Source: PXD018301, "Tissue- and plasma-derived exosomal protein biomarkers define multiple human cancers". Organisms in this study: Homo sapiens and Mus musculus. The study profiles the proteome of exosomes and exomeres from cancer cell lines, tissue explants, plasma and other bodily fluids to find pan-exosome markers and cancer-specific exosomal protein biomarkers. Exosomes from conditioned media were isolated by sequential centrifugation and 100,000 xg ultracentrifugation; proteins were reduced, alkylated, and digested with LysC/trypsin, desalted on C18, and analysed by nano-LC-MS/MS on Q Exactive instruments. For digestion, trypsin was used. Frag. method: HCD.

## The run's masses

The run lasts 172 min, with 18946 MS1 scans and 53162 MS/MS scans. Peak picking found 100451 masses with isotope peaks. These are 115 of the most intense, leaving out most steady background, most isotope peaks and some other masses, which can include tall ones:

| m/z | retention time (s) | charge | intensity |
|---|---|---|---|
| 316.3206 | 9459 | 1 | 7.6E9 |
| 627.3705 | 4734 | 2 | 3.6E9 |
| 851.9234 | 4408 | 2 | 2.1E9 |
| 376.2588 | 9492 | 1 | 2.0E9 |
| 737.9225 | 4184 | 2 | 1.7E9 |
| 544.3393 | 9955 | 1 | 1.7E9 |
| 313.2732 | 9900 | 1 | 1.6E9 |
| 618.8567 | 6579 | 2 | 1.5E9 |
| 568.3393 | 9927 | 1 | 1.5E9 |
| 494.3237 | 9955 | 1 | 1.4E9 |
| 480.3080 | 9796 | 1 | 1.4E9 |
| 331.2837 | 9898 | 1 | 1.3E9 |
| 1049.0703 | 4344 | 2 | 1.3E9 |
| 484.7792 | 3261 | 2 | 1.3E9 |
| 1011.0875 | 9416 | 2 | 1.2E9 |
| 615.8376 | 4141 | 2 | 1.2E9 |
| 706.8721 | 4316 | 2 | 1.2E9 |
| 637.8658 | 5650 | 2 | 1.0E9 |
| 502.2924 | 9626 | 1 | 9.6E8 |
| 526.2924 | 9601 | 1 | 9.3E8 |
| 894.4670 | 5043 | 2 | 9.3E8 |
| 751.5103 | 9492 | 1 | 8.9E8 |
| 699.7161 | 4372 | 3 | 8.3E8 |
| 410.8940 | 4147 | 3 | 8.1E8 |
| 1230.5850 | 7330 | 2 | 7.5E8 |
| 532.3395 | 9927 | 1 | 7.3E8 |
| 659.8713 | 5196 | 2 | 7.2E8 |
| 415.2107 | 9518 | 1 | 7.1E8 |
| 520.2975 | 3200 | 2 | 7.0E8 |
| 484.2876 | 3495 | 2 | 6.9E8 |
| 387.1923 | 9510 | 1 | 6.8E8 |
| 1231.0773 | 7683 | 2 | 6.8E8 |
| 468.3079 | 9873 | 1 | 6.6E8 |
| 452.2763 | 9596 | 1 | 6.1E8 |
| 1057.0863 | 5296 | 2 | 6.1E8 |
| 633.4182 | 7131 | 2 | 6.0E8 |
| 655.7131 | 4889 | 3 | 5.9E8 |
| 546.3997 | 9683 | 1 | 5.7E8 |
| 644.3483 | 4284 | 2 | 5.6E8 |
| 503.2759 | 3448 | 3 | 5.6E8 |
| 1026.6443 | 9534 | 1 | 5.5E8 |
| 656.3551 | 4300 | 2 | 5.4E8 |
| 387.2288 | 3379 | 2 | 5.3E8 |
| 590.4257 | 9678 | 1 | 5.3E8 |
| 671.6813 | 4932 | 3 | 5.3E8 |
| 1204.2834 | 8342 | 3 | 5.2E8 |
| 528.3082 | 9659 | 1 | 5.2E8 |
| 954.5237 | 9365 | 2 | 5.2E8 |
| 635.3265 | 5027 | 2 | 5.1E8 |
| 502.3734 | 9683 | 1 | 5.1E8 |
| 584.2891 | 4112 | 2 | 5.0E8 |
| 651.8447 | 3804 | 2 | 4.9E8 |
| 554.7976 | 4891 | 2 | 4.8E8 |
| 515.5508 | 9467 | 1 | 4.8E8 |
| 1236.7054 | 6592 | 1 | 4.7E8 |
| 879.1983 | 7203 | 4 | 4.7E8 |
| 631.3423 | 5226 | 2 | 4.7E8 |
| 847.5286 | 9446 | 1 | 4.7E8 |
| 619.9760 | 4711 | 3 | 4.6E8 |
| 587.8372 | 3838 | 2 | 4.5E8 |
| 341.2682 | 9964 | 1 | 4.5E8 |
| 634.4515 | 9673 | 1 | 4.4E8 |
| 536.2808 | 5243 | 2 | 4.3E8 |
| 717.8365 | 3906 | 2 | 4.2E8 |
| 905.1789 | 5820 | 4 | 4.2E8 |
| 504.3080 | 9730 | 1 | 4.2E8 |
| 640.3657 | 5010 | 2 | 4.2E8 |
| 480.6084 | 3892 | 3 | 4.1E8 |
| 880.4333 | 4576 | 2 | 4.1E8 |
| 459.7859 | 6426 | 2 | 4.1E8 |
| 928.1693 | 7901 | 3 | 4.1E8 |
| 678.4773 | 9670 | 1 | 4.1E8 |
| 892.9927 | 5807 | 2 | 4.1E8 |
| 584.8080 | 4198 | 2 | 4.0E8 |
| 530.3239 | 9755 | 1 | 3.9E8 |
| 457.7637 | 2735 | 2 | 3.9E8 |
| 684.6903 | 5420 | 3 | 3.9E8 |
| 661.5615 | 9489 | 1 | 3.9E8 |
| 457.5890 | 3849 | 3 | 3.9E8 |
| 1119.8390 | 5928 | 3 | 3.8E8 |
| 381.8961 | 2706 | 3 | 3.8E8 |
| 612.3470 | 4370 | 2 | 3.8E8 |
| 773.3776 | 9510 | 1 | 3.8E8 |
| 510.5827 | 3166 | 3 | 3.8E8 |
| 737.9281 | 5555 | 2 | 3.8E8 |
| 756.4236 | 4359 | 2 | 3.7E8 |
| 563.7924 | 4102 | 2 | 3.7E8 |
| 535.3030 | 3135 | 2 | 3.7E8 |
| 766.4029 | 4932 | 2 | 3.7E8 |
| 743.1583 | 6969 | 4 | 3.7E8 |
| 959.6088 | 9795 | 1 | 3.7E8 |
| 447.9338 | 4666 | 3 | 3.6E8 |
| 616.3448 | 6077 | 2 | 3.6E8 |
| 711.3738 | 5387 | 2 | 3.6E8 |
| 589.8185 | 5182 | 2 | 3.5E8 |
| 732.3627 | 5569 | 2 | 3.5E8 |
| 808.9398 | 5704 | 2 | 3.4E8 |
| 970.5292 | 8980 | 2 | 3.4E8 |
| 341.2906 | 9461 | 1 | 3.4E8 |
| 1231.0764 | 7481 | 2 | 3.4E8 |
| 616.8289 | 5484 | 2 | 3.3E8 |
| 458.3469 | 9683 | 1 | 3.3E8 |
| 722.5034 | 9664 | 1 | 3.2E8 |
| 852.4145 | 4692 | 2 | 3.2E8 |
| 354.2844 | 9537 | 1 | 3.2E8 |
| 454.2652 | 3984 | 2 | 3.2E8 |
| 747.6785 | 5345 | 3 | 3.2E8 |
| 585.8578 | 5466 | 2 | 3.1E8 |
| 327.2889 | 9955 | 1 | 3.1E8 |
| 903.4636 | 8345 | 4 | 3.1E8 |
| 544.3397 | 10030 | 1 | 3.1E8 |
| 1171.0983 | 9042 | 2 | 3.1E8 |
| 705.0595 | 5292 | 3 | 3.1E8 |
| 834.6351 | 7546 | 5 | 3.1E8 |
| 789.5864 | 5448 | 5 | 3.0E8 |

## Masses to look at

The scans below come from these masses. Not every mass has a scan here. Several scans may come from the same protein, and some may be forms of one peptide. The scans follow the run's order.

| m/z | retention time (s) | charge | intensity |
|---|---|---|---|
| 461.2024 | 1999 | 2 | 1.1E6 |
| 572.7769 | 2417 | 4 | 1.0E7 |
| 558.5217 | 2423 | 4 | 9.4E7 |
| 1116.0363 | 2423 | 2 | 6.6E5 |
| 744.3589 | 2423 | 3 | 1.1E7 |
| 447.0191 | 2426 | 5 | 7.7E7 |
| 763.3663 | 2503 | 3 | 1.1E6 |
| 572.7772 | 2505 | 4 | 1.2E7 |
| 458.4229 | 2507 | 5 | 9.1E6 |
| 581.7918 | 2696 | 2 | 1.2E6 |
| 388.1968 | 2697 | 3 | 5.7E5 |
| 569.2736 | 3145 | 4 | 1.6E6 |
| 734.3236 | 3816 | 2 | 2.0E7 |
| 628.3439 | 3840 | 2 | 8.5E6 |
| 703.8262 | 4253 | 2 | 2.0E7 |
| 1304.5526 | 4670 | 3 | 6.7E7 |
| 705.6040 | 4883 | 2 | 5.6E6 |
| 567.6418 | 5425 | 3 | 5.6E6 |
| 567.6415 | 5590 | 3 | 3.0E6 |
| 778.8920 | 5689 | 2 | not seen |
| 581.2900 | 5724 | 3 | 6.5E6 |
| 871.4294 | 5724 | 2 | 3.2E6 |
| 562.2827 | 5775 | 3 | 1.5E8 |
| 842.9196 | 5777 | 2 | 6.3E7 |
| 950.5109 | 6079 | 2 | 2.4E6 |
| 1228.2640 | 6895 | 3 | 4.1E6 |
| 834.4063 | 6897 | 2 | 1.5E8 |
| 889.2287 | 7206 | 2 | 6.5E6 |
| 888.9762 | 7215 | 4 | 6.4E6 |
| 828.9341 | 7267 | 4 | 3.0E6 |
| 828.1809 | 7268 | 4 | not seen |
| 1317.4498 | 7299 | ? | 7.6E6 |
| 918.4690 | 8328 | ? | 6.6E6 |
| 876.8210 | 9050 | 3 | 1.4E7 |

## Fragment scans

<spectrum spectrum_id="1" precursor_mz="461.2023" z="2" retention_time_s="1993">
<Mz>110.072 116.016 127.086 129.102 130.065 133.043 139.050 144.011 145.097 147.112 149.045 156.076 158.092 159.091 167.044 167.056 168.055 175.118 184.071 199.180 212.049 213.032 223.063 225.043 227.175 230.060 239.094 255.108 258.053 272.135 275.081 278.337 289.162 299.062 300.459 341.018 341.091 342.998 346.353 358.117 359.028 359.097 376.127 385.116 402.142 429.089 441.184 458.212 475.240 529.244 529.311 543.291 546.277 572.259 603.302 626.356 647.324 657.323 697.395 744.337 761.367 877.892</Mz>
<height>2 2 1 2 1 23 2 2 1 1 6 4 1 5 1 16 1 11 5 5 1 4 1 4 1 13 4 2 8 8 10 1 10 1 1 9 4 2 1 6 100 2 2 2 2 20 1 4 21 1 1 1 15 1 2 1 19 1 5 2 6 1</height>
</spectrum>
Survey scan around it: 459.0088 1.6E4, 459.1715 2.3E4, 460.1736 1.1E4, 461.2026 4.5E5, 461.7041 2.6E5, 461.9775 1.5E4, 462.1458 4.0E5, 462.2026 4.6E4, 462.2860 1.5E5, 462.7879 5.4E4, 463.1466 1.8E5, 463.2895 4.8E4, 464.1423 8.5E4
Fragment assignments: 133.043 [a1], 158.092 [y1-NH3], 159.091 [Imm-W], 175.118 [y1], 258.053 [b2-NH3], 272.135 [y2-NH3], 275.081 [b2], 289.162 [y2], 358.117 [b3-H2O], 359.097 [b3-NH3], 376.127 [b3], 458.212 [y3-NH3], 475.240 [y3], 546.277 [y4], 647.324 [y5], 744.337 [y6-NH3], 761.367 [y6]
Interpretation: C(cam)NTAWNR [0.99]

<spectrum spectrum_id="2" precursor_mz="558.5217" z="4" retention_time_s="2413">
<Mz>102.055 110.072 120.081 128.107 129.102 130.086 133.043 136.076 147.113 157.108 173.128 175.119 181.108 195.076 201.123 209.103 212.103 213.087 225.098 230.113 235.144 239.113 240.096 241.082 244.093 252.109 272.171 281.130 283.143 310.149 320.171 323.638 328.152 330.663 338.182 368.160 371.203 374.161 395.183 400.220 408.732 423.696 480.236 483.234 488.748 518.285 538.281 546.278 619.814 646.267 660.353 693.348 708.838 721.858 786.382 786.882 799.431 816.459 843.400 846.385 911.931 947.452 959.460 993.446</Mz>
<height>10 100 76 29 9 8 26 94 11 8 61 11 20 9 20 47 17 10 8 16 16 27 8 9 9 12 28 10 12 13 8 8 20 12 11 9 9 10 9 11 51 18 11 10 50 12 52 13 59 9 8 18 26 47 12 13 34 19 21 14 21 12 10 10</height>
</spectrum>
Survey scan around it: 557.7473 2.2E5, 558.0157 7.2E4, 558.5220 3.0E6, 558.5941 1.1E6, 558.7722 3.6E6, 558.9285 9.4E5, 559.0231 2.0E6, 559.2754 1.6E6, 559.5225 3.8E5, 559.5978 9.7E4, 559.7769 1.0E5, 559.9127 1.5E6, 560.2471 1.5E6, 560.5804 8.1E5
Fragment assignments: 102.055 [Imm-E], 110.072 [Imm-H], 120.081 [Imm-F], 133.043 [Imm-C(cam)], 136.076 [Imm-Y], 157.108 [y1-H2O], 173.128 [a2], 175.119 [y1], 181.108 [internal HA-CO], 201.123 [b2], 209.103 [internal HA], 239.113 [internal TH], 244.093 [internal NE], 252.109 [internal HN], 272.171 [y2], 310.149 [internal THA], 320.171 [b3-H2O], 330.663 [b6++], 338.182 [b3], 368.160 [internal GFY], 395.183 [b7++], 400.220 [y7-NH3++], 408.732 [y7++], 423.696 [b8++], 480.236 [y8-NH3++], 488.748 [y8++], 518.285 [a5], 538.281 [y9++], 546.278 [b5], 619.814 [y10++], 693.348 [y11++], 721.858 [y12++], 786.382 [y13++], 786.882 [y13++ isotope], 799.431 [y7-NH3], 816.459 [y7], 843.400 [y14++], 846.385 [b8], 911.931 [y15++], 947.452 [y16++], 959.460 [y8-NH3], 993.446 [b9]
Interpretation: VTHAHNEGFYVC(cam)PGPHRPR [0.99]

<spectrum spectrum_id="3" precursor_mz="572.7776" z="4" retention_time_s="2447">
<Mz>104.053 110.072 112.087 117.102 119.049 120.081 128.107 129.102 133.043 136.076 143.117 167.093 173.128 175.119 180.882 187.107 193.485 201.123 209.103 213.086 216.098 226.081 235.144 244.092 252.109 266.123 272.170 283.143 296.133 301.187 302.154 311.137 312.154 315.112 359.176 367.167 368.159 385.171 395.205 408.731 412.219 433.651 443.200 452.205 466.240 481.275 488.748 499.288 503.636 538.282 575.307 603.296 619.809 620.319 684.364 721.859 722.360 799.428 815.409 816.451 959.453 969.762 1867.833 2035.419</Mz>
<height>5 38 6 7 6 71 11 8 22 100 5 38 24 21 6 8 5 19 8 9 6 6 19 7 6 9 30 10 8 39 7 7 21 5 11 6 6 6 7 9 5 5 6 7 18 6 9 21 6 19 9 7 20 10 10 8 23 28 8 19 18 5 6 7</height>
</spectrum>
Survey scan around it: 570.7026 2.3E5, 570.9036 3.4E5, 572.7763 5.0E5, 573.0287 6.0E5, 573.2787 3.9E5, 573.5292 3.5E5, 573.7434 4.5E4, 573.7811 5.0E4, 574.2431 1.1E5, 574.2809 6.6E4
Relative to scan 2, this peptide measures about 57.02 Da heavier. The peaks in common include that scan's y1, y2, y7, y7++, y8++, y9++, y10++ and y12++. Moved by the same mass, divided by the ion's charge: scan 2's b3 to 395.205, b5 to 603.296, b6++ to 359.176, b8++ to 452.205.
Fragment assignments: 110.072 [Imm-H], 112.087 [Imm-R-NH3], 120.081 [Imm-F], 129.102 [a1], 133.043 [Imm-C(cam)], 136.076 [Imm-Y], 175.119 [y1], 209.103 [internal HA], 216.098 [internal NE-CO], 226.081 [internal NE-H2O], 244.092 [internal NE], 252.109 [internal HN], 272.170 [y2], 283.143 [internal FY-CO], 302.154 [b5++], 311.137 [internal FY], 315.112 [internal C(cam)PG], 359.176 [b6++], 368.159 [internal GFY], 395.205 [b3], 408.731 [y7++], 443.200 [b8-H2O++], 452.205 [b8++], 466.240 [b4], 488.748 [y8++], 538.282 [y9++], 575.307 [a5], 603.296 [b5], 619.809 [y10++], 721.859 [y12++], 799.428 [y7-NH3], 816.451 [y7], 959.453 [y8-NH3]
Interpretation: (cam)-VTHAHNEGFYVC(cam)PGPHRPR [0.55]; alternatively VTH(cam)AHNEGFYVC(cam)PGPHRPR [0.35]

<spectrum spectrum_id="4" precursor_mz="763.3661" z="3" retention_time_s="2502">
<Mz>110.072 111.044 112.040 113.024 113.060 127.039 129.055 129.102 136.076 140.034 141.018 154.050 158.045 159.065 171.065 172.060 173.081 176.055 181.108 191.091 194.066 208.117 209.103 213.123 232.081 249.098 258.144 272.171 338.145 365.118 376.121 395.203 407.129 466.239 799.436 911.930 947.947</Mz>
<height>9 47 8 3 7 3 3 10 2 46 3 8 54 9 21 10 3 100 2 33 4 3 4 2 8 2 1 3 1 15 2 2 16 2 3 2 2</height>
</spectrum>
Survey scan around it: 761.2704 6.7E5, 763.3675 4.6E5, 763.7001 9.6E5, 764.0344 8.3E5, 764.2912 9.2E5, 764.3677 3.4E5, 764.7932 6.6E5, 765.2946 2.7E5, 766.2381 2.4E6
Fragment assignments: 110.072 [Imm-H], 129.102 [a1], 136.076 [Imm-Y], 258.144 [b2], 272.171 [y2], 395.203 [b3], 466.239 [b4], 799.436 [y7-NH3], 911.930 [y15++]
Interpretation: (cam)-VTHAHNEGFYVC(cam)PGPHRPR [0.30]; alternatively VTH(cam)AHNEGFYVC(cam)PGPHRPR [0.05]

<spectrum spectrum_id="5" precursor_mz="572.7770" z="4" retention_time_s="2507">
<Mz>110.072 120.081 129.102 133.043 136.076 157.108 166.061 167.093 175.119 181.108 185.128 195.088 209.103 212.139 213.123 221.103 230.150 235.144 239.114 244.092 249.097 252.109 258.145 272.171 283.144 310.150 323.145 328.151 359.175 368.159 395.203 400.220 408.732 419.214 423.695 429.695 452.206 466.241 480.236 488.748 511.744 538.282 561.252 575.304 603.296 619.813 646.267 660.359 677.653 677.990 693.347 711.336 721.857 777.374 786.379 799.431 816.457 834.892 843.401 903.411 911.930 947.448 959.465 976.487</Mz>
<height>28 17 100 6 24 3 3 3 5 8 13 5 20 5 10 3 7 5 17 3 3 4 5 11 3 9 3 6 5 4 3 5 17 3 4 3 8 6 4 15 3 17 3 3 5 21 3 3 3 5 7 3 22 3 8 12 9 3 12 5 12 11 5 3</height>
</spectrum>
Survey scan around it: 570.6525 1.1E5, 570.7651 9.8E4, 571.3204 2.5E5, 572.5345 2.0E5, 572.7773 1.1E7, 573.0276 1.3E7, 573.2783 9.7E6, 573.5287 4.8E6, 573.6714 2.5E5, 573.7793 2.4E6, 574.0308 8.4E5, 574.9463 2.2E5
Relative to scan 2, this peptide measures about 57.02 Da heavier. Recurring here: scan 2's y9++, y10++, y11++, y12++, y13++, y14++, y15++ and y16++. Moved by the same mass, divided by the ion's charge: scan 2's b2 to 258.145, b3 to 395.203, b5 to 603.296, b6++ to 359.175, b7++ to 423.695.
Fragment assignments: 110.072 [Imm-H], 120.081 [Imm-F], 129.102 [a1], 133.043 [Imm-C(cam)], 136.076 [Imm-Y], 157.108 [y1-H2O], 175.119 [y1], 181.108 [internal HA-CO], 209.103 [internal HA], 221.103 [internal TH-H2O], 230.150 [a2], 239.114 [internal TH], 244.092 [internal NE], 252.109 [internal HN], 258.145 [b2], 272.171 [y2], 310.150 [internal THA], 323.145 [internal AHN], 359.175 [b6++], 368.159 [internal GFY], 395.203 [b3], 400.220 [y7-NH3++], 408.732 [y7++], 423.695 [b7++], 452.206 [b8++], 466.241 [b4], 480.236 [y8-NH3++], 488.748 [y8++], 538.282 [y9++], 575.304 [a5], 603.296 [b5], 619.813 [y10++], 677.653 [y17+++], 677.990 [y17+++ isotope], 693.347 [y11++], 711.336 [y18+++], 721.857 [y12++], 777.374 [y13-H2O++], 786.379 [y13++], 799.431 [y7-NH3], 816.457 [y7], 834.892 [y14-NH3++], 843.401 [y14++], 903.411 [b8], 911.930 [y15++], 947.448 [y16++], 959.465 [y8-NH3], 976.487 [y8]
Interpretation: (cam)-VTHAHNEGFYVC(cam)PGPHRPR [0.85]

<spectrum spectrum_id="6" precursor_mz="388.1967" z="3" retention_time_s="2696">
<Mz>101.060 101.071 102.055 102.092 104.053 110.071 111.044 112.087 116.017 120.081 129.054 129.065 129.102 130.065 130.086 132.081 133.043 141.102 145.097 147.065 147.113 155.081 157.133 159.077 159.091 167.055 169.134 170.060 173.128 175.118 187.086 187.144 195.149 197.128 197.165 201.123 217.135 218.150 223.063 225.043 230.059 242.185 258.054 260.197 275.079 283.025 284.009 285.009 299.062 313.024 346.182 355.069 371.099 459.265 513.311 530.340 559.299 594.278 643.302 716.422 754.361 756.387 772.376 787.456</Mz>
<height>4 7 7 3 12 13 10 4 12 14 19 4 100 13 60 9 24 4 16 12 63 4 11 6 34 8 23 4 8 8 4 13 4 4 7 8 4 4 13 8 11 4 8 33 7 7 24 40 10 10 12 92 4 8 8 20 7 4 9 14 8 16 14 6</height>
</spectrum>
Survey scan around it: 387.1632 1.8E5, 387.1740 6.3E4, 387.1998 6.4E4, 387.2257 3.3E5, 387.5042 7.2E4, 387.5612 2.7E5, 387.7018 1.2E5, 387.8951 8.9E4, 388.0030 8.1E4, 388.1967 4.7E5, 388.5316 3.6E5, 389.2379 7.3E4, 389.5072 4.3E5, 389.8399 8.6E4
Relative to scan 1, this peptide measures about 241.18 Da heavier. The peaks in common include scan 1's b2. Shifted by that mass: that scan's y2 to 530.340 (y4 here), y3 to 716.422 (y5 here), y4 to 787.456 (y6 here).
Fragment assignments: 112.087 [Imm-R-NH3], 129.102 [y1-H2O], 130.086 [y1-NH3], 133.043 [a1], 147.113 [y1], 159.091 [Imm-W], 242.185 [y2-H2O], 258.054 [b2-NH3], 260.197 [y2], 275.079 [b2], 513.311 [y4-NH3], 530.340 [y4], 716.422 [y5], 787.456 [y6]
Interpretation: C(cam)NTAWNRLK [0.95]

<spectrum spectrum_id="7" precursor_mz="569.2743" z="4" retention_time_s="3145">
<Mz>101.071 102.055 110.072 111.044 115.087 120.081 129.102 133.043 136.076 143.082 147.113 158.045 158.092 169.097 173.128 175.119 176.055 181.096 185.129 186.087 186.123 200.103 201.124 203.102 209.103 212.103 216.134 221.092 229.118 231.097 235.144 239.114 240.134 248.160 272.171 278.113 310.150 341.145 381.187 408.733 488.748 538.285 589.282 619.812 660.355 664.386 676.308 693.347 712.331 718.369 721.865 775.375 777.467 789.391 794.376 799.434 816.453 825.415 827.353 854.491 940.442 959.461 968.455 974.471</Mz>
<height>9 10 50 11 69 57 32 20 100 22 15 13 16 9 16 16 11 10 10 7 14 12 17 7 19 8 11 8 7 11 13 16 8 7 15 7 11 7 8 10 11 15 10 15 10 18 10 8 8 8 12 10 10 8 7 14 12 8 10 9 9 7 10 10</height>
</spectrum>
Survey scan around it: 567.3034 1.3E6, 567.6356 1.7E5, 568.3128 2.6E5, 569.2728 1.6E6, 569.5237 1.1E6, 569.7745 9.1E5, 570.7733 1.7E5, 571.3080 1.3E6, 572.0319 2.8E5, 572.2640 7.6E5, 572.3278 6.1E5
Relative to scan 5, the neutral mass is about 14.01 Da lighter. The peaks in common include that scan's y2, y7, y7++, y8++, y9++, y10++, y11++ and y12++. Moved by the same mass: scan 5's b3 to 381.187, b5 to 589.282.
Fragment assignments: 102.055 [Imm-E], 110.072 [Imm-H], 115.087 [a1], 120.081 [Imm-F], 133.043 [Imm-C(cam)], 136.076 [Imm-Y], 143.082 [b1], 158.092 [y1-NH3], 175.119 [y1], 209.103 [internal HA], 216.134 [a2], 239.114 [internal TH], 272.171 [y2], 310.150 [internal THA], 381.187 [b3], 408.733 [y7++], 488.748 [y8++], 538.285 [y9++], 589.282 [b5], 619.812 [y10++], 693.347 [y11++], 721.865 [y12++], 799.434 [y7-NH3], 816.453 [y7], 959.461 [y8-NH3]
Interpretation: (carb)-VTHAHNEGFYVC(cam)PGPHRPR [0.85]

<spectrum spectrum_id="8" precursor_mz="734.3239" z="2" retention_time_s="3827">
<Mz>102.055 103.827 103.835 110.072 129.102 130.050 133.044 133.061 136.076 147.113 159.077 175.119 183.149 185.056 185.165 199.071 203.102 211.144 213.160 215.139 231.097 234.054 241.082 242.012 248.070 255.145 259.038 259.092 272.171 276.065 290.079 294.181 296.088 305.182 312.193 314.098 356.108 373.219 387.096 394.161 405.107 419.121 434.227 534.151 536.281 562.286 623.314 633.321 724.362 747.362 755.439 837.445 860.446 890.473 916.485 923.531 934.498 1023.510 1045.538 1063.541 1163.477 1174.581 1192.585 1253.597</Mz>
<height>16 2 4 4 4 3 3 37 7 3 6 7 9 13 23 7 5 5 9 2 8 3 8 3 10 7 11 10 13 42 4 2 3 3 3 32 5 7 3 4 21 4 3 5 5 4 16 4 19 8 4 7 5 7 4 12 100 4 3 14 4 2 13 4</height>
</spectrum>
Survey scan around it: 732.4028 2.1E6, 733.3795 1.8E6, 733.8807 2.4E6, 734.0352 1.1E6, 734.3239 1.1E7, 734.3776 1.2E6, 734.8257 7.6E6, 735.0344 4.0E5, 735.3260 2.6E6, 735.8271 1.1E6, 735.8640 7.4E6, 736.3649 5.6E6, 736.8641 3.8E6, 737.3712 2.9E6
Fragment assignments: 102.055 [Imm-E], 133.044 [Imm-C(cam)], 136.076 [Imm-Y], 175.119 [y1], 183.149 [internal PL-CO], 211.144 [internal PL], 215.139 [internal LT], 231.097 [internal EE-CO], 241.082 [internal EE-H2O], 248.070 [a2], 255.145 [y2-NH3], 259.092 [internal EE], 272.171 [y2], 276.065 [b2], 290.079 [internal C(cam)E], 294.181 [internal PLT-H2O], 312.193 [internal PLT], 373.219 [y3], 387.096 [b3-H2O], 405.107 [b3], 419.121 [internal C(cam)EE], 534.151 [b4], 536.281 [y4], 562.286 [internal PLTSY], 623.314 [y5], 724.362 [y6], 837.445 [y7], 916.485 [y8-H2O], 934.498 [y8], 1045.538 [y9-H2O], 1063.541 [y9], 1174.581 [y10-H2O], 1192.585 [y10]
Interpretation: DC(cam)EEPLTSYTPR [0.99]

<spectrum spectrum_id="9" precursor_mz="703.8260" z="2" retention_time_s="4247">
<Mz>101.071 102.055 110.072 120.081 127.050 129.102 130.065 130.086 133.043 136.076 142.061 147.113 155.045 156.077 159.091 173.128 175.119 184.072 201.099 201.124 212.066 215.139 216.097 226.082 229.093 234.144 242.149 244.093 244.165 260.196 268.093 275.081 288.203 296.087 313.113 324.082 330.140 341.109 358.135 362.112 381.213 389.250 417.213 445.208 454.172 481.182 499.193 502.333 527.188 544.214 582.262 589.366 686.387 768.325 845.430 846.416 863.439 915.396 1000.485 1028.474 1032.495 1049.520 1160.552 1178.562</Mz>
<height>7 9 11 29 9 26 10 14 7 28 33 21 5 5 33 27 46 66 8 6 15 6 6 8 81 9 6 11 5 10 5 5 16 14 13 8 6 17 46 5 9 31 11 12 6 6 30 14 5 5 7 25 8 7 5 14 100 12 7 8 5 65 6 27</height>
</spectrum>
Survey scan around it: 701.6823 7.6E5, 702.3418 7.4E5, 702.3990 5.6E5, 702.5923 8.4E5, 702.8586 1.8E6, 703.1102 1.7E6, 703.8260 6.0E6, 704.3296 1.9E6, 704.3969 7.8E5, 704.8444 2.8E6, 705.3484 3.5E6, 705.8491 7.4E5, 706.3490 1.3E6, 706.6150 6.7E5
Fragment assignments: 102.055 [Imm-E], 133.043 [Imm-C(cam)], 159.091 [Imm-W], 173.128 [internal SL-CO], 175.119 [y1], 201.099 [a2], 201.124 [internal SL], 212.066 [b2-NH3], 215.139 [internal LT], 216.097 [internal NE-CO], 226.082 [internal NE-H2O], 229.093 [b2], 244.093 [internal NE], 275.081 [internal C(cam)N], 288.203 [y2], 330.140 [a3], 341.109 [b3-NH3], 358.135 [b3], 362.112 [internal C(cam)NS], 389.250 [y3], 502.333 [y4], 527.188 [b4-NH3], 544.214 [b4], 589.366 [y5], 686.387 [y6-NH3], 845.430 [y7-H2O], 846.416 [y7-NH3], 863.439 [y7], 1032.495 [y8-NH3], 1049.520 [y8], 1160.552 [y9-H2O], 1178.562 [y9]
Interpretation: (cam)-GNEWC(cam)NSLTIR [0.65]

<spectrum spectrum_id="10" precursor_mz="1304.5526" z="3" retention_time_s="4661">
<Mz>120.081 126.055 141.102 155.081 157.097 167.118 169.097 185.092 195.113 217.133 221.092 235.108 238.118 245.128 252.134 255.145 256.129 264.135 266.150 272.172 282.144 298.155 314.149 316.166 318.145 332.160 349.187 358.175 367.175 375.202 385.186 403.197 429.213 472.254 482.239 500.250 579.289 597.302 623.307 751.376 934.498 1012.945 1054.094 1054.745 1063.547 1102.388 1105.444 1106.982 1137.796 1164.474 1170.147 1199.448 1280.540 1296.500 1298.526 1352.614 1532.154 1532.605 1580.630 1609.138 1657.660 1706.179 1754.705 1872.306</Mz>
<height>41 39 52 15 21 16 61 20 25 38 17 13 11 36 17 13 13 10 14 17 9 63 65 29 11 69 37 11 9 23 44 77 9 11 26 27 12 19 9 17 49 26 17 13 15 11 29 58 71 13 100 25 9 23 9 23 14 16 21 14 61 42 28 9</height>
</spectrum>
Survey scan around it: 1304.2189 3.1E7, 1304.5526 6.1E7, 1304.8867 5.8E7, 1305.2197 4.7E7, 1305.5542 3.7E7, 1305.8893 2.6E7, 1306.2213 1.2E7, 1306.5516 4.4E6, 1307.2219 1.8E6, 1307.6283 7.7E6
Fragment assignments: 120.081 [Imm-F], 141.102 [a2], 155.081 [internal PG], 157.097 [internal SP-CO], 167.118 [internal PP-CO], 169.097 [b2], 185.092 [internal SP], 195.113 [internal PP], 217.133 [internal PF-CO], 235.108 [internal FS], 238.118 [internal TPG-H2O], 245.128 [internal PF], 252.134 [internal PPG], 255.145 [y2-NH3], 256.129 [internal TPG], 264.135 [internal SPP-H2O], 272.172 [y2], 282.144 [internal SPP], 298.155 [b3-H2O], 314.149 [internal PFS-H2O], 316.166 [b3], 332.160 [internal PFS], 349.187 [internal PPPG], 375.202 [a4], 385.186 [b4-H2O], 403.197 [b4], 429.213 [internal PFSP], 472.254 [a5], 482.239 [b5-H2O], 500.250 [b5], 579.289 [b6-H2O], 597.302 [b6], 623.307 [y5], 751.376 [b8], 934.498 [y8], 1012.945 [y17++], 1063.547 [y9], 1106.982 [y19++], 1280.540 [y35+++], 1352.614 [y11], 1580.630 [y28++], 1609.138 [y29++], 1657.660 [y30++]
Interpretation: APFSPPPGPPC(cam)C(cam)SGSSDSTPGC(cam)SRDC(cam)EEPLTSYTPR at M+1 [0.90]

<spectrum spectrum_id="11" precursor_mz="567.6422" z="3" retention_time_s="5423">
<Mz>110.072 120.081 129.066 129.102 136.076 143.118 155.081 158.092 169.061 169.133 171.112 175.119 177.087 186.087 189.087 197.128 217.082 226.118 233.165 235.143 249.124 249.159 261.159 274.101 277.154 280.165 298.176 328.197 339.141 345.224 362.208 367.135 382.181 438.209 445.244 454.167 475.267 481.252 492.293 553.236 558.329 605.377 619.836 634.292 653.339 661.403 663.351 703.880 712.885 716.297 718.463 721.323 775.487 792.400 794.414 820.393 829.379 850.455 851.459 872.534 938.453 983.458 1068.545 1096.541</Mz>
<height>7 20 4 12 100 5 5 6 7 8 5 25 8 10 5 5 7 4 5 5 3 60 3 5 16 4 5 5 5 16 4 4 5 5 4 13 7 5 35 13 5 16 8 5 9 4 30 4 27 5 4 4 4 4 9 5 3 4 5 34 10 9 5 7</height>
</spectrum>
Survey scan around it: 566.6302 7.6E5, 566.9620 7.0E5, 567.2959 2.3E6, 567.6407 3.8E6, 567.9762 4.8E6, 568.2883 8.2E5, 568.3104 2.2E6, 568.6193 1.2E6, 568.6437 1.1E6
Fragment assignments: 110.072 [Imm-H], 120.081 [Imm-F], 136.076 [Imm-Y], 143.118 [internal GL-CO], 155.081 [internal PG], 158.092 [y1-NH3], 171.112 [internal GL], 175.119 [y1], 233.165 [internal IF-CO], 249.159 [a2], 261.159 [internal IF], 277.154 [b2], 328.197 [y3-NH3], 339.141 [internal SGH(cam)], 345.224 [y3], 367.135 [internal GH(cam)D], 438.209 [internal VSGH(cam)], 445.244 [b4-H2O], 454.167 [internal SGH(cam)D], 475.267 [y4-NH3], 492.293 [y4], 605.377 [y5], 619.836 [y11++], 663.351 [y12++], 703.880 [y13-H2O++], 712.885 [y13++], 718.463 [y6], 775.487 [y7], 794.414 [y14++], 829.379 [b7], 872.534 [y8], 983.458 [b9], 1068.545 [a10], 1096.541 [b10]
Interpretation: LYVSGH(cam)DPGLIFGIR [0.55]; alternatively LYVSGHD(cam)PGLIFGIR [0.20]

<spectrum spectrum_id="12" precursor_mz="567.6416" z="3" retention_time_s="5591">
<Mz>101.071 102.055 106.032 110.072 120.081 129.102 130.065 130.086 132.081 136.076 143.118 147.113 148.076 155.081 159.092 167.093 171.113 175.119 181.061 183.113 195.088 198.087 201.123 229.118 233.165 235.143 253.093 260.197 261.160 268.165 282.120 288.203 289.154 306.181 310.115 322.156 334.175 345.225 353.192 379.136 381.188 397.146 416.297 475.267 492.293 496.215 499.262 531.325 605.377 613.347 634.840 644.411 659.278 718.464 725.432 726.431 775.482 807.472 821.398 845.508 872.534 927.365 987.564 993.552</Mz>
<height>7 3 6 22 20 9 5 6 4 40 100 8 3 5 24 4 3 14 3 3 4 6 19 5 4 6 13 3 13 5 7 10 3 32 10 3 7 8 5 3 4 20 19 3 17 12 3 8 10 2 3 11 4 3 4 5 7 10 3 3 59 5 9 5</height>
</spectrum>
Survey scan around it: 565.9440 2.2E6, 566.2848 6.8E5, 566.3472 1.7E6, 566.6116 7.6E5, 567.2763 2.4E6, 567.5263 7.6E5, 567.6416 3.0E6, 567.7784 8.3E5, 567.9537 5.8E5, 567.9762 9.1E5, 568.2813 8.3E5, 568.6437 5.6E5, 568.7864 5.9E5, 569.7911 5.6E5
Fragment assignments: 110.072 [Imm-H], 120.081 [Imm-F], 136.076 [Imm-Y], 143.118 [a1], 155.081 [internal PG], 167.093 [internal GH-CO], 171.113 [b1], 175.119 [y1], 195.088 [internal GH], 233.165 [internal IF-CO], 253.093 [internal HD], 261.160 [internal IF], 268.165 [internal PGL], 282.120 [internal SGH], 288.203 [y2], 306.181 [a2], 310.115 [internal GHD], 334.175 [b2], 345.225 [y3], 381.188 [internal VSGH], 397.146 [internal SGHD], 475.267 [y4-NH3], 492.293 [y4], 605.377 [y5], 634.840 [y12++], 718.464 [y6], 775.482 [y7], 872.534 [y8], 987.564 [y9]
Interpretation: (cam)-LYVSGHDPGLIFGIR [0.90]

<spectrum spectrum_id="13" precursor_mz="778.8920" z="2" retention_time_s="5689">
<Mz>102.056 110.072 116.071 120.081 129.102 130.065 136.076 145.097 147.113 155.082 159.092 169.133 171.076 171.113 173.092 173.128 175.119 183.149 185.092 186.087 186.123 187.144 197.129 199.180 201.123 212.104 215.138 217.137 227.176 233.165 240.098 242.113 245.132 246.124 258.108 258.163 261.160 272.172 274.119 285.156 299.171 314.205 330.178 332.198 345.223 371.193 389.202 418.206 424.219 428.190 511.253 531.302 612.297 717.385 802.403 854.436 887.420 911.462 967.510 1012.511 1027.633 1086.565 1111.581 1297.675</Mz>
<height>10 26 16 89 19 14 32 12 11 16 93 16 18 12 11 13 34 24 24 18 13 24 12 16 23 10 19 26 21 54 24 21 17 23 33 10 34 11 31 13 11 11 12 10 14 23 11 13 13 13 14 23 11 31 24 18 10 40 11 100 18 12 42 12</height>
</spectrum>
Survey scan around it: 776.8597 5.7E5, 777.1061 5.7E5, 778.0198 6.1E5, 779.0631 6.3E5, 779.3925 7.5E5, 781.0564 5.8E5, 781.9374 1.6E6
Fragment assignments: 110.072 [Imm-H], 145.097 [a2], 155.082 [b2-H2O], 159.092 [Imm-W], 173.092 [b2], 175.119 [y1], 242.113 [b3-H2O], 345.223 [y3], 428.190 [b4-H2O], 531.302 [y4], 717.385 [y5], 854.436 [y6], 911.462 [y7], 1012.511 [y8], 1111.581 [y9]
Interpretation: ATSWVTGHWWGLR [0.99]

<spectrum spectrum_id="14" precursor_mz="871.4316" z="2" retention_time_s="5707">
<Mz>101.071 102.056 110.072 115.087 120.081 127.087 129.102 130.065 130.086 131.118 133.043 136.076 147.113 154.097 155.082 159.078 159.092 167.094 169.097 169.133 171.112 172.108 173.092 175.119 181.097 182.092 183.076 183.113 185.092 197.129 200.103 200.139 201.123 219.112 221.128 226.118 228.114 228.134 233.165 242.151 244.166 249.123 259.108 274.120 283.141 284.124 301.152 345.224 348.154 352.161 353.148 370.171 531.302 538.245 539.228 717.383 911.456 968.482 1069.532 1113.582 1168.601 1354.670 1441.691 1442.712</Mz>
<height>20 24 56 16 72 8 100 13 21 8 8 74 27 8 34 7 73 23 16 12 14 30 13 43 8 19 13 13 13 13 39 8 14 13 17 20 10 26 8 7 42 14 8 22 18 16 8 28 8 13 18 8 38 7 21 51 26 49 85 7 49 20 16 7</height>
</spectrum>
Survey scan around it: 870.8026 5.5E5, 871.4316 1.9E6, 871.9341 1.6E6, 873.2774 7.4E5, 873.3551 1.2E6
Relative to scan 13, this peptide measures about 185.08 Da heavier. Shared peaks include scan 13's y1, y3, y4 and y5.
Fragment assignments: 101.071 [a1], 110.072 [Imm-H], 155.082 [internal AT-H2O], 159.078 [internal TG], 159.092 [Imm-W], 171.112 [internal GL], 172.108 [a2], 173.092 [internal AT], 175.119 [y1], 182.092 [b2-H2O], 183.076 [b2-NH3], 183.113 [internal VT-H2O], 200.103 [b2], 201.123 [internal VT], 274.120 [internal SW], 283.141 [b3-H2O], 284.124 [b3-NH3], 301.152 [b3], 345.224 [y3], 370.171 [b4-H2O], 531.302 [y4], 717.383 [y5], 911.456 [y6], 968.482 [y7], 1069.532 [y8], 1168.601 [y9], 1354.670 [y10]
Interpretation: QATSWVTGH(cam)WWGLR [0.90]

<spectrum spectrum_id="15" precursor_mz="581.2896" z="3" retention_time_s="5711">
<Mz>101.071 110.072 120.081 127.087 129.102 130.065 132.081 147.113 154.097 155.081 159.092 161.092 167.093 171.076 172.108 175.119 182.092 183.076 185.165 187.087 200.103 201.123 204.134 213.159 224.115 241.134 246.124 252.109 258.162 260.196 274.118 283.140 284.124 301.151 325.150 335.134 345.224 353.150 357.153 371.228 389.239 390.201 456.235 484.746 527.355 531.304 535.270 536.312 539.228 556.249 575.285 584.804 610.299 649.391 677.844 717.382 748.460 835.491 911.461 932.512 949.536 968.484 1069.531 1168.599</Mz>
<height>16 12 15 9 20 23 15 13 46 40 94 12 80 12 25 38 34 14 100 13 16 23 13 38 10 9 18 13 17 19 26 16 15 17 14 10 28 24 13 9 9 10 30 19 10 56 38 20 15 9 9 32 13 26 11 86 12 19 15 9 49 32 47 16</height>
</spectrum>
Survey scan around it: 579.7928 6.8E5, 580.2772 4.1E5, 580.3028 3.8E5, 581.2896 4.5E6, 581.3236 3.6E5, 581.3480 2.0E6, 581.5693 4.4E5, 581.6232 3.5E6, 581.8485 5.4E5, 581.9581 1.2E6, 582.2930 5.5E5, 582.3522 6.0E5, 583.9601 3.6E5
Same neutral mass as scan 14, in a different charge state and at about the same time. Recurring here: that scan's y1, y3, y4, y5, y6, y7, y8 and y9.
Fragment assignments: 101.071 [a1], 110.072 [Imm-H], 159.092 [Imm-W], 172.108 [a2], 175.119 [y1], 182.092 [b2-H2O], 183.076 [b2-NH3], 200.103 [b2], 201.123 [internal VT], 224.115 [internal GH(cam)-CO], 246.124 [internal SW-CO], 252.109 [internal GH(cam)], 274.118 [internal SW], 283.140 [b3-H2O], 284.124 [b3-NH3], 301.151 [b3], 345.224 [y3], 456.235 [y6++], 484.746 [y7++], 531.304 [y4], 535.270 [y8++], 556.249 [b5-H2O], 575.285 [prec-H2O+++], 584.804 [y9++], 677.844 [y10++], 717.382 [y5], 911.461 [y6], 968.484 [y7], 1069.531 [y8], 1168.599 [y9]
Interpretation: QATSWVTGH(cam)WWGLR [0.90]

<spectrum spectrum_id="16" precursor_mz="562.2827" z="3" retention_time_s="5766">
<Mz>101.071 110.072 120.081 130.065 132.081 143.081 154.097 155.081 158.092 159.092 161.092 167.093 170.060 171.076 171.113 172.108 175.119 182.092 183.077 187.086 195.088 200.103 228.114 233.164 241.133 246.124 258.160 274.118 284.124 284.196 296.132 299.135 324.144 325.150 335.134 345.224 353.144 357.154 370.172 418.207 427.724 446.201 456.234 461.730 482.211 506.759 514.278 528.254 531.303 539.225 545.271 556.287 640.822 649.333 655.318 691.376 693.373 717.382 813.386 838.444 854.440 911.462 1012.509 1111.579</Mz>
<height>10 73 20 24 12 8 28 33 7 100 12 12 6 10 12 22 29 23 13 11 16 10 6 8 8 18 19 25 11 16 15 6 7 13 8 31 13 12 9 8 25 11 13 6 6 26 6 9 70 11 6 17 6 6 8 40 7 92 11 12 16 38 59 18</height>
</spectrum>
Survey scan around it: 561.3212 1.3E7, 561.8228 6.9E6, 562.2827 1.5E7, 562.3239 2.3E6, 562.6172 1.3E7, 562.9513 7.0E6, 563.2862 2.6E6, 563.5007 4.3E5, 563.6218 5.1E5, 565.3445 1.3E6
Relative to scan 15, the neutral mass is about 57.02 Da lighter. Recurring here: that scan's b2, y1, y3, y4 and y5. Shifted by that mass, divided by the ion's charge: scan 15's y6 to 854.440, y6++ to 427.724, y7 to 911.462, y7++ to 456.234, y8 to 1012.509.
Fragment assignments: 101.071 [a1], 110.072 [Imm-H], 158.092 [y1-NH3], 159.092 [Imm-W], 167.093 [internal GH-CO], 171.113 [internal GL], 172.108 [a2], 175.119 [y1], 182.092 [b2-H2O], 183.077 [b2-NH3], 195.088 [internal GH], 200.103 [b2], 246.124 [internal SW-CO], 274.118 [internal SW], 284.124 [b3-NH3], 296.132 [internal TGH], 324.144 [internal HW], 345.224 [y3], 370.172 [b4-H2O], 427.724 [y6++], 446.201 [internal ATSW], 456.234 [y7++], 482.211 [internal TGHW], 506.759 [y8++], 514.278 [y4-NH3], 531.303 [y4], 556.287 [y9++], 640.822 [y10-NH3++], 649.333 [y10++], 655.318 [b6-H2O], 717.382 [y5], 813.386 [b8-H2O], 854.440 [y6], 911.462 [y7], 1012.509 [y8], 1111.579 [y9]
Interpretation: QATSWVTGHWWGLR [0.99]

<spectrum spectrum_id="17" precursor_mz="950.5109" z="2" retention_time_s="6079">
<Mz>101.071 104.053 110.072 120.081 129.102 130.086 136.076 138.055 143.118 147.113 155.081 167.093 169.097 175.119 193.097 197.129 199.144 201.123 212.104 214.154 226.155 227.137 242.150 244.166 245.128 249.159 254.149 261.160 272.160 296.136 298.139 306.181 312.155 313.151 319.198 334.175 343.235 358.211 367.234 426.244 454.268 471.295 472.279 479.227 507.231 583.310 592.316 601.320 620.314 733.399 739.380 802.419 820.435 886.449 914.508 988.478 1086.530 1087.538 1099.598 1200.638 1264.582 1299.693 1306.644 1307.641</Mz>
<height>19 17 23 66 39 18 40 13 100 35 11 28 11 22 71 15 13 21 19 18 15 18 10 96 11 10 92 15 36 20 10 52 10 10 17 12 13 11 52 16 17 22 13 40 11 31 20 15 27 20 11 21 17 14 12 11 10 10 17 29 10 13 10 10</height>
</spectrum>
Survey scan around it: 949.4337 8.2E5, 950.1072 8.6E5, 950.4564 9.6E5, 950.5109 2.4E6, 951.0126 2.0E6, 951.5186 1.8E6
Fragment assignments: 101.071 [Imm-Q], 129.102 [y1-H2O], 130.086 [y1-NH3], 143.118 [a1], 147.113 [y1], 197.129 [internal VP], 201.123 [internal LS], 226.155 [y2-H2O], 227.137 [y2-NH3], 242.150 [internal IGA], 244.166 [y2], 254.149 [b2-H2O], 272.160 [b2], 343.235 [y3], 367.234 [b3-H2O], 454.268 [b4-H2O], 471.295 [y5], 472.279 [b4], 583.310 [b5-H2O], 592.316 [y12-NH3++], 601.320 [b5], 914.508 [y9], 1099.598 [y11], 1200.638 [y12], 1299.693 [y13]
Interpretation: (cam)-LTLSEVTGQGLC(cam)IGAVPK [0.70]

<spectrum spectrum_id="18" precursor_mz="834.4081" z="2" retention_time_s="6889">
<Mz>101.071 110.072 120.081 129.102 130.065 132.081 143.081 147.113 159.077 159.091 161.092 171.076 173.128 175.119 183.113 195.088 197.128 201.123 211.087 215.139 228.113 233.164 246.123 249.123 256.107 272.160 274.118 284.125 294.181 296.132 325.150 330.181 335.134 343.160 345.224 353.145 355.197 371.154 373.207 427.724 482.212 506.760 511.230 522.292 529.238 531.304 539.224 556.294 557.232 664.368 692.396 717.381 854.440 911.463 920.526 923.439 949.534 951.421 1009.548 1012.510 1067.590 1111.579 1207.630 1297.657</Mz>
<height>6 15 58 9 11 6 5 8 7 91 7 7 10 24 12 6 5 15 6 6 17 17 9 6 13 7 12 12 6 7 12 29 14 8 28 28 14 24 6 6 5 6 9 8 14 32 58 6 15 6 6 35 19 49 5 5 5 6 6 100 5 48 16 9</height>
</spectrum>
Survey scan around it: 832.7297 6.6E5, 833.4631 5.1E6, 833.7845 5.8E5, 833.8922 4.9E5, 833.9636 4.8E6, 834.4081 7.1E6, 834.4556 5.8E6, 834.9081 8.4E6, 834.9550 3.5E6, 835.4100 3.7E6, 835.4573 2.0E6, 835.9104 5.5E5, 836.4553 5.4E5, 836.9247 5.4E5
Compared with scan 16, this peptide measures about 17.02 Da lighter. Shared peaks include scan 16's y4, y5, y6, y7, y8, y8++, y9 and y9++.
Fragment assignments: 101.071 [Imm-Q], 110.072 [Imm-H], 159.077 [internal TG], 159.091 [Imm-W], 173.128 [internal VT-CO], 175.119 [y1], 183.113 [internal VT-H2O], 195.088 [internal GH], 201.123 [internal VT], 246.123 [internal SW-CO], 256.107 [internal SW-H2O], 274.118 [internal SW], 284.125 [b3], 343.160 [a4], 345.224 [y3], 353.145 [b4-H2O], 371.154 [b4], 482.212 [internal TGHW], 506.760 [y8++], 529.238 [a5], 531.304 [y4], 539.224 [b5-H2O], 556.294 [y9++], 557.232 [b5], 717.381 [y5], 854.440 [y6], 911.463 [y7], 1012.510 [y8], 1111.579 [y9], 1297.657 [y10]
Interpretation: (pyro)-QATSWVTGHWWGLR [0.99]

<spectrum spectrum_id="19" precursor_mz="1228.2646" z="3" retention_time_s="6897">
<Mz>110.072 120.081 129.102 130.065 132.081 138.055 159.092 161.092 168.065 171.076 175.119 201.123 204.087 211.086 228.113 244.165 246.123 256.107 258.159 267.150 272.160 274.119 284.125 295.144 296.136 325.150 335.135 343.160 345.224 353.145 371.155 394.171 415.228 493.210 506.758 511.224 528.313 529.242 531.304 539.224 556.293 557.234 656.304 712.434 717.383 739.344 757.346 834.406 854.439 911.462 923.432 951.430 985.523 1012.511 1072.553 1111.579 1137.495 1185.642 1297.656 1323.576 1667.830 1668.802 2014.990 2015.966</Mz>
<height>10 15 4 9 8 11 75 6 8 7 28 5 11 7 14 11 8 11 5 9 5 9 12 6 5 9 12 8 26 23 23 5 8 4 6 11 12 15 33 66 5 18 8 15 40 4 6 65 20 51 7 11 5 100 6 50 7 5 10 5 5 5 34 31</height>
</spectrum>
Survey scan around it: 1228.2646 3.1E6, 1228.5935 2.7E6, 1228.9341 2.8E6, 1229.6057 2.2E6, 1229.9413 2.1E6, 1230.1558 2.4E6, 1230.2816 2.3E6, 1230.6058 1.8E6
Compared with scan 14, the neutral mass is about 1940.92 Da heavier. The peaks in common include scan 14's y1, y3, y4 and y5.
Fragment assignments: 110.072 [Imm-H], 120.081 [Imm-F], 159.092 [Imm-W], 175.119 [y1], 201.123 [internal SL], 246.123 [internal SW-CO], 256.107 [internal SW-H2O], 274.119 [internal SW], 296.136 [internal TGH], 345.224 [y3], 506.758 [y8++], 531.304 [y4], 556.293 [y9++], 717.383 [y5], 834.406 [y14-NH3++], 854.439 [y6], 911.462 [y7], 1012.511 [y8], 1111.579 [y9], 1297.656 [y10]
Interpretation: GNEWC(cam)NSLTIRFTSFGKQATSWVTGHWWGLR [0.90]

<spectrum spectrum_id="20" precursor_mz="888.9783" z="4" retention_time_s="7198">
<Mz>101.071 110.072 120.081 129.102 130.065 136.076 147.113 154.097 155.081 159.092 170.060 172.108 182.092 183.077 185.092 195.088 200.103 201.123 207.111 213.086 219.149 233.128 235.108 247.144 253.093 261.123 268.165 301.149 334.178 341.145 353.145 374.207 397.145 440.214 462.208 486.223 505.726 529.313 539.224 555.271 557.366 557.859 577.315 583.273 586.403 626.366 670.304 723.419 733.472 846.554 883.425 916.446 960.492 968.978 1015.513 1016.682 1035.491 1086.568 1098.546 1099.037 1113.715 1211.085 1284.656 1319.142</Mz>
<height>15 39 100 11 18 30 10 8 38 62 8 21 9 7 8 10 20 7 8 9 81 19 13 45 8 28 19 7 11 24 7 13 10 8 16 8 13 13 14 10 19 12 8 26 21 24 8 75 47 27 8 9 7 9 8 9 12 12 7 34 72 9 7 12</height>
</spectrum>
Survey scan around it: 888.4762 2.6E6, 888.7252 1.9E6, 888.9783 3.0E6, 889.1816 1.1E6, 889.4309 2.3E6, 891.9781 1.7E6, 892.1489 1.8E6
Fragment assignments: 101.071 [a1], 110.072 [Imm-H], 120.081 [Imm-F], 129.102 [y1-H2O], 136.076 [Imm-Y], 147.113 [y1], 159.092 [Imm-W], 172.108 [a2], 182.092 [b2-H2O], 183.077 [b2-NH3], 200.103 [b2], 268.165 [internal PGL], 301.149 [b3], 397.145 [internal SGHD], 557.366 [y10++], 586.403 [y5], 733.472 [y6], 846.554 [y7], 1113.715 [y10], 1211.085 [b21-NH3++]
Interpretation: QATSWVTGHWWGLRLYVSGHDPGLIFGIRLK at M+2 [0.60]

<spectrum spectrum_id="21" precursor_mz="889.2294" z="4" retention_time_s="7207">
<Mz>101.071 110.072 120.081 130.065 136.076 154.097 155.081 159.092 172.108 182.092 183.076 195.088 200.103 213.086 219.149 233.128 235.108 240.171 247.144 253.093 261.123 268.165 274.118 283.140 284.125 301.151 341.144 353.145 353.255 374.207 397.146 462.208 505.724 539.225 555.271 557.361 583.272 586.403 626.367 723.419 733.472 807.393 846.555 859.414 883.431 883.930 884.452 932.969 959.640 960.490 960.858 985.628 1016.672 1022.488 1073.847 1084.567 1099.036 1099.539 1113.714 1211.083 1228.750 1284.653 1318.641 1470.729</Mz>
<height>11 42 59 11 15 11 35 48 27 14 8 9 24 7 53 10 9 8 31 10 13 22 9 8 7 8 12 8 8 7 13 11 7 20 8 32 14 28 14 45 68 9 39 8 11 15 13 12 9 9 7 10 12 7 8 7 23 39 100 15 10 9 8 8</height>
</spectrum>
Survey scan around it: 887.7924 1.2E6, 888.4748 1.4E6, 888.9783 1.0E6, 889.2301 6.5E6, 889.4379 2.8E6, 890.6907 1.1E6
Fragment assignments: 101.071 [a1], 110.072 [Imm-H], 120.081 [Imm-F], 136.076 [Imm-Y], 155.081 [internal PG], 159.092 [Imm-W], 172.108 [a2], 182.092 [b2-H2O], 183.076 [b2-NH3], 195.088 [internal GH], 200.103 [b2], 213.086 [internal DP], 253.093 [internal HD], 268.165 [internal PGL], 274.118 [internal SW], 283.140 [b3-H2O], 284.125 [b3-NH3], 301.151 [b3], 397.146 [internal SGHD], 557.361 [y10++], 586.403 [y5], 733.472 [y6], 846.555 [y7], 959.640 [y8], 1113.714 [y10], 1211.083 [b21-NH3++], 1228.750 [y11]
Interpretation: QATSWVTGHWWGLRLYVSGHDPGLIFGIRLK at M+3 [0.90]

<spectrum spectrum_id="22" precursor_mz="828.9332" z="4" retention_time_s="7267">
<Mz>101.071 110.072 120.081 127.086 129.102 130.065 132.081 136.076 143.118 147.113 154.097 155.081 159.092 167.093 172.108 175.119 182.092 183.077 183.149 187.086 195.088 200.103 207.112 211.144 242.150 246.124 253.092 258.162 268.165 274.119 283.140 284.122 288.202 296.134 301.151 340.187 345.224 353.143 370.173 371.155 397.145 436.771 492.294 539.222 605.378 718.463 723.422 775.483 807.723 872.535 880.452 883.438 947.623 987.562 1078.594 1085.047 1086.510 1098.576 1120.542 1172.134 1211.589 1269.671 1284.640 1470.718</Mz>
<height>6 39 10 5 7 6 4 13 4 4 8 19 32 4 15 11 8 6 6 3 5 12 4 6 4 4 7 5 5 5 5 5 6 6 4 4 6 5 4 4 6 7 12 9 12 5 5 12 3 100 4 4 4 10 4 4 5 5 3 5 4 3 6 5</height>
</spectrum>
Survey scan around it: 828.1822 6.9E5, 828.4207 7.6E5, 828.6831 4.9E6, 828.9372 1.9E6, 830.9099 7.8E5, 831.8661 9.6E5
Fragment assignments: 101.071 [a1], 110.072 [Imm-H], 120.081 [Imm-F], 127.086 [internal PG-CO], 136.076 [Imm-Y], 155.081 [internal PG], 159.092 [Imm-W], 167.093 [internal GH-CO], 172.108 [a2], 175.119 [y1], 182.092 [b2-H2O], 183.077 [b2-NH3], 195.088 [internal GH], 200.103 [b2], 246.124 [internal SW-CO], 253.092 [internal HD], 268.165 [internal PGL], 274.119 [internal SW], 283.140 [b3-H2O], 284.122 [b3-NH3], 288.202 [y2], 296.134 [internal TGH], 301.151 [b3], 345.224 [y3], 370.173 [b4-H2O], 371.155 [b4-NH3], 397.145 [internal SGHD], 436.771 [y8++], 492.294 [y4], 605.378 [y5], 718.463 [y6], 775.483 [y7], 872.535 [y8], 987.562 [y9], 1078.594 [y19++]
Interpretation: QATSWVTGHWWGLRLYVSGHDPGLIFGIR at M+3 [0.90]

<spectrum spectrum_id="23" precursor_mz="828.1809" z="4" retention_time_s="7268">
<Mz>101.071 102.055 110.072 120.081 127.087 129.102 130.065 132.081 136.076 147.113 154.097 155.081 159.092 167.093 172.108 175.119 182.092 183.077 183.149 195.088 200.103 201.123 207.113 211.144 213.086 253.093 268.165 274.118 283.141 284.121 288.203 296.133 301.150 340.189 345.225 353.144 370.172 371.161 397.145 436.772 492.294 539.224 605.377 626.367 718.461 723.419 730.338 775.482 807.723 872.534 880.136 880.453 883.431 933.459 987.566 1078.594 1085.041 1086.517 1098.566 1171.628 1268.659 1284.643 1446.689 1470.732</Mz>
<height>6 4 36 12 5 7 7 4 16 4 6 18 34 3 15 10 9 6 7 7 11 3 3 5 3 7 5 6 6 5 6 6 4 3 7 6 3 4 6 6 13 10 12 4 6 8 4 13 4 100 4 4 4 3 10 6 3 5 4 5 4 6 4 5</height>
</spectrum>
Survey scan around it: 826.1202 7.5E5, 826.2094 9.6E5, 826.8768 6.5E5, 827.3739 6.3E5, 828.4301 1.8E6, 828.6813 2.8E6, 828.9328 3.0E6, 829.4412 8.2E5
Against scan 14, the neutral mass is about 1567.85 Da heavier. Recurring here: that scan's b2, b3, y1 and y3.
Fragment assignments: 101.071 [a1], 110.072 [Imm-H], 120.081 [Imm-F], 127.087 [internal PG-CO], 136.076 [Imm-Y], 155.081 [internal PG], 159.092 [Imm-W], 167.093 [internal GH-CO], 172.108 [a2], 175.119 [y1], 182.092 [b2-H2O], 183.077 [b2-NH3], 195.088 [internal GH], 200.103 [b2], 201.123 [internal VT], 213.086 [internal DP], 253.093 [internal HD], 268.165 [internal PGL], 274.118 [internal SW], 283.141 [b3-H2O], 284.121 [b3-NH3], 288.203 [y2], 296.133 [internal TGH], 301.150 [b3], 345.225 [y3], 370.172 [b4-H2O], 397.145 [internal SGHD], 436.772 [y8++], 492.294 [y4], 605.377 [y5], 718.461 [y6], 775.482 [y7], 872.534 [y8], 987.566 [y9], 1078.594 [y19++], 1085.041 [b19-NH3++], 1171.628 [y20++]
Interpretation: QATSWVTGHWWGLRLYVSGHDPGLIFGIR [0.99]

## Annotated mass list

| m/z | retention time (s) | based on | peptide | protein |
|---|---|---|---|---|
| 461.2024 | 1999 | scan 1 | C(cam)NTAWNR | env |
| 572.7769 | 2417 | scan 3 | (cam)-VTHAHNEGFYVC(cam)PGPHRPR (site uncertain) | env |
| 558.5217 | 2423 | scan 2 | VTHAHNEGFYVC(cam)PGPHRPR | env |
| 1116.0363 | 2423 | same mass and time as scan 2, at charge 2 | VTHAHNEGFYVC(cam)PGPHRPR | env |
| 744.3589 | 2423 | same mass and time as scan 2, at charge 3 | VTHAHNEGFYVC(cam)PGPHRPR | env |
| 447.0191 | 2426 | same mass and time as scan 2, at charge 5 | VTHAHNEGFYVC(cam)PGPHRPR | env |
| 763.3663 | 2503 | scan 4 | (cam)-VTHAHNEGFYVC(cam)PGPHRPR (only a guess) | env, if the peptide is right |
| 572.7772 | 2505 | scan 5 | (cam)-VTHAHNEGFYVC(cam)PGPHRPR | env |
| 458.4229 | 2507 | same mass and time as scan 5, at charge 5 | (cam)-VTHAHNEGFYVC(cam)PGPHRPR | env |
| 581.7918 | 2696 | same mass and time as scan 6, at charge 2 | C(cam)NTAWNRLK | env |
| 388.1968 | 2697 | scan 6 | C(cam)NTAWNRLK | env |
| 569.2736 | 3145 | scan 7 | (carb)-VTHAHNEGFYVC(cam)PGPHRPR | env |
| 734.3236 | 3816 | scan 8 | DC(cam)EEPLTSYTPR | env |
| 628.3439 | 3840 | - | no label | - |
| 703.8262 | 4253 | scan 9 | (cam)-GNEWC(cam)NSLTIR (uncertain) | env, if the peptide is right |
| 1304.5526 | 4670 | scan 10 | APFSPPPGPPC(cam)C(cam)SGSSDSTPGC(cam)SRDC(cam)EEPLTSYTPR at M+1 | env |
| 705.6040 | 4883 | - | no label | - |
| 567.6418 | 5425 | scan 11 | LYVSGH(cam)DPGLIFGIR (uncertain) | env, if the peptide is right |
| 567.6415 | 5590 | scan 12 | (cam)-LYVSGHDPGLIFGIR | env |
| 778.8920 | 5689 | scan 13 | ATSWVTGHWWGLR | env |
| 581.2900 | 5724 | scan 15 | QATSWVTGH(cam)WWGLR | env |
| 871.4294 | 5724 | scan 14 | QATSWVTGH(cam)WWGLR | env |
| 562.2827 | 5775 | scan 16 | QATSWVTGHWWGLR | env |
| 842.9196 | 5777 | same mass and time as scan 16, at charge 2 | QATSWVTGHWWGLR | env |
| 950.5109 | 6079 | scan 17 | (cam)-LTLSEVTGQGLC(cam)IGAVPK (uncertain) | env, if the peptide is right |
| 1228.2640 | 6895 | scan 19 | GNEWC(cam)NSLTIRFTSFGKQATSWVTGHWWGLR | env |
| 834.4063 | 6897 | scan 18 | (pyro)-QATSWVTGHWWGLR | env |
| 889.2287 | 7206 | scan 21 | QATSWVTGHWWGLRLYVSGHDPGLIFGIRLK at M+3 | env |
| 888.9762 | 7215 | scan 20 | QATSWVTGHWWGLRLYVSGHDPGLIFGIRLK at M+2 (uncertain) | env, if the peptide is right |
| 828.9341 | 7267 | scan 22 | QATSWVTGHWWGLRLYVSGHDPGLIFGIR at M+3 | env |
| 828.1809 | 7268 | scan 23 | QATSWVTGHWWGLRLYVSGHDPGLIFGIR | env |
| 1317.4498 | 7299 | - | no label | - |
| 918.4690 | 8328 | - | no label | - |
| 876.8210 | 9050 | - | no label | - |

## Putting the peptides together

- Scans 1, 2, 3, 5, 6, 7, 8, 10, 12, 13, 14, 15, 16, 18, 19, 21, 22 and 23: 11 peptides of Envelope glycoprotein (env, Q60589). These scans cover residues 93-137, 141-159 and 211-258 of its 669 residues. Scans 4, 9, 11, 17 and 20 may belong here too.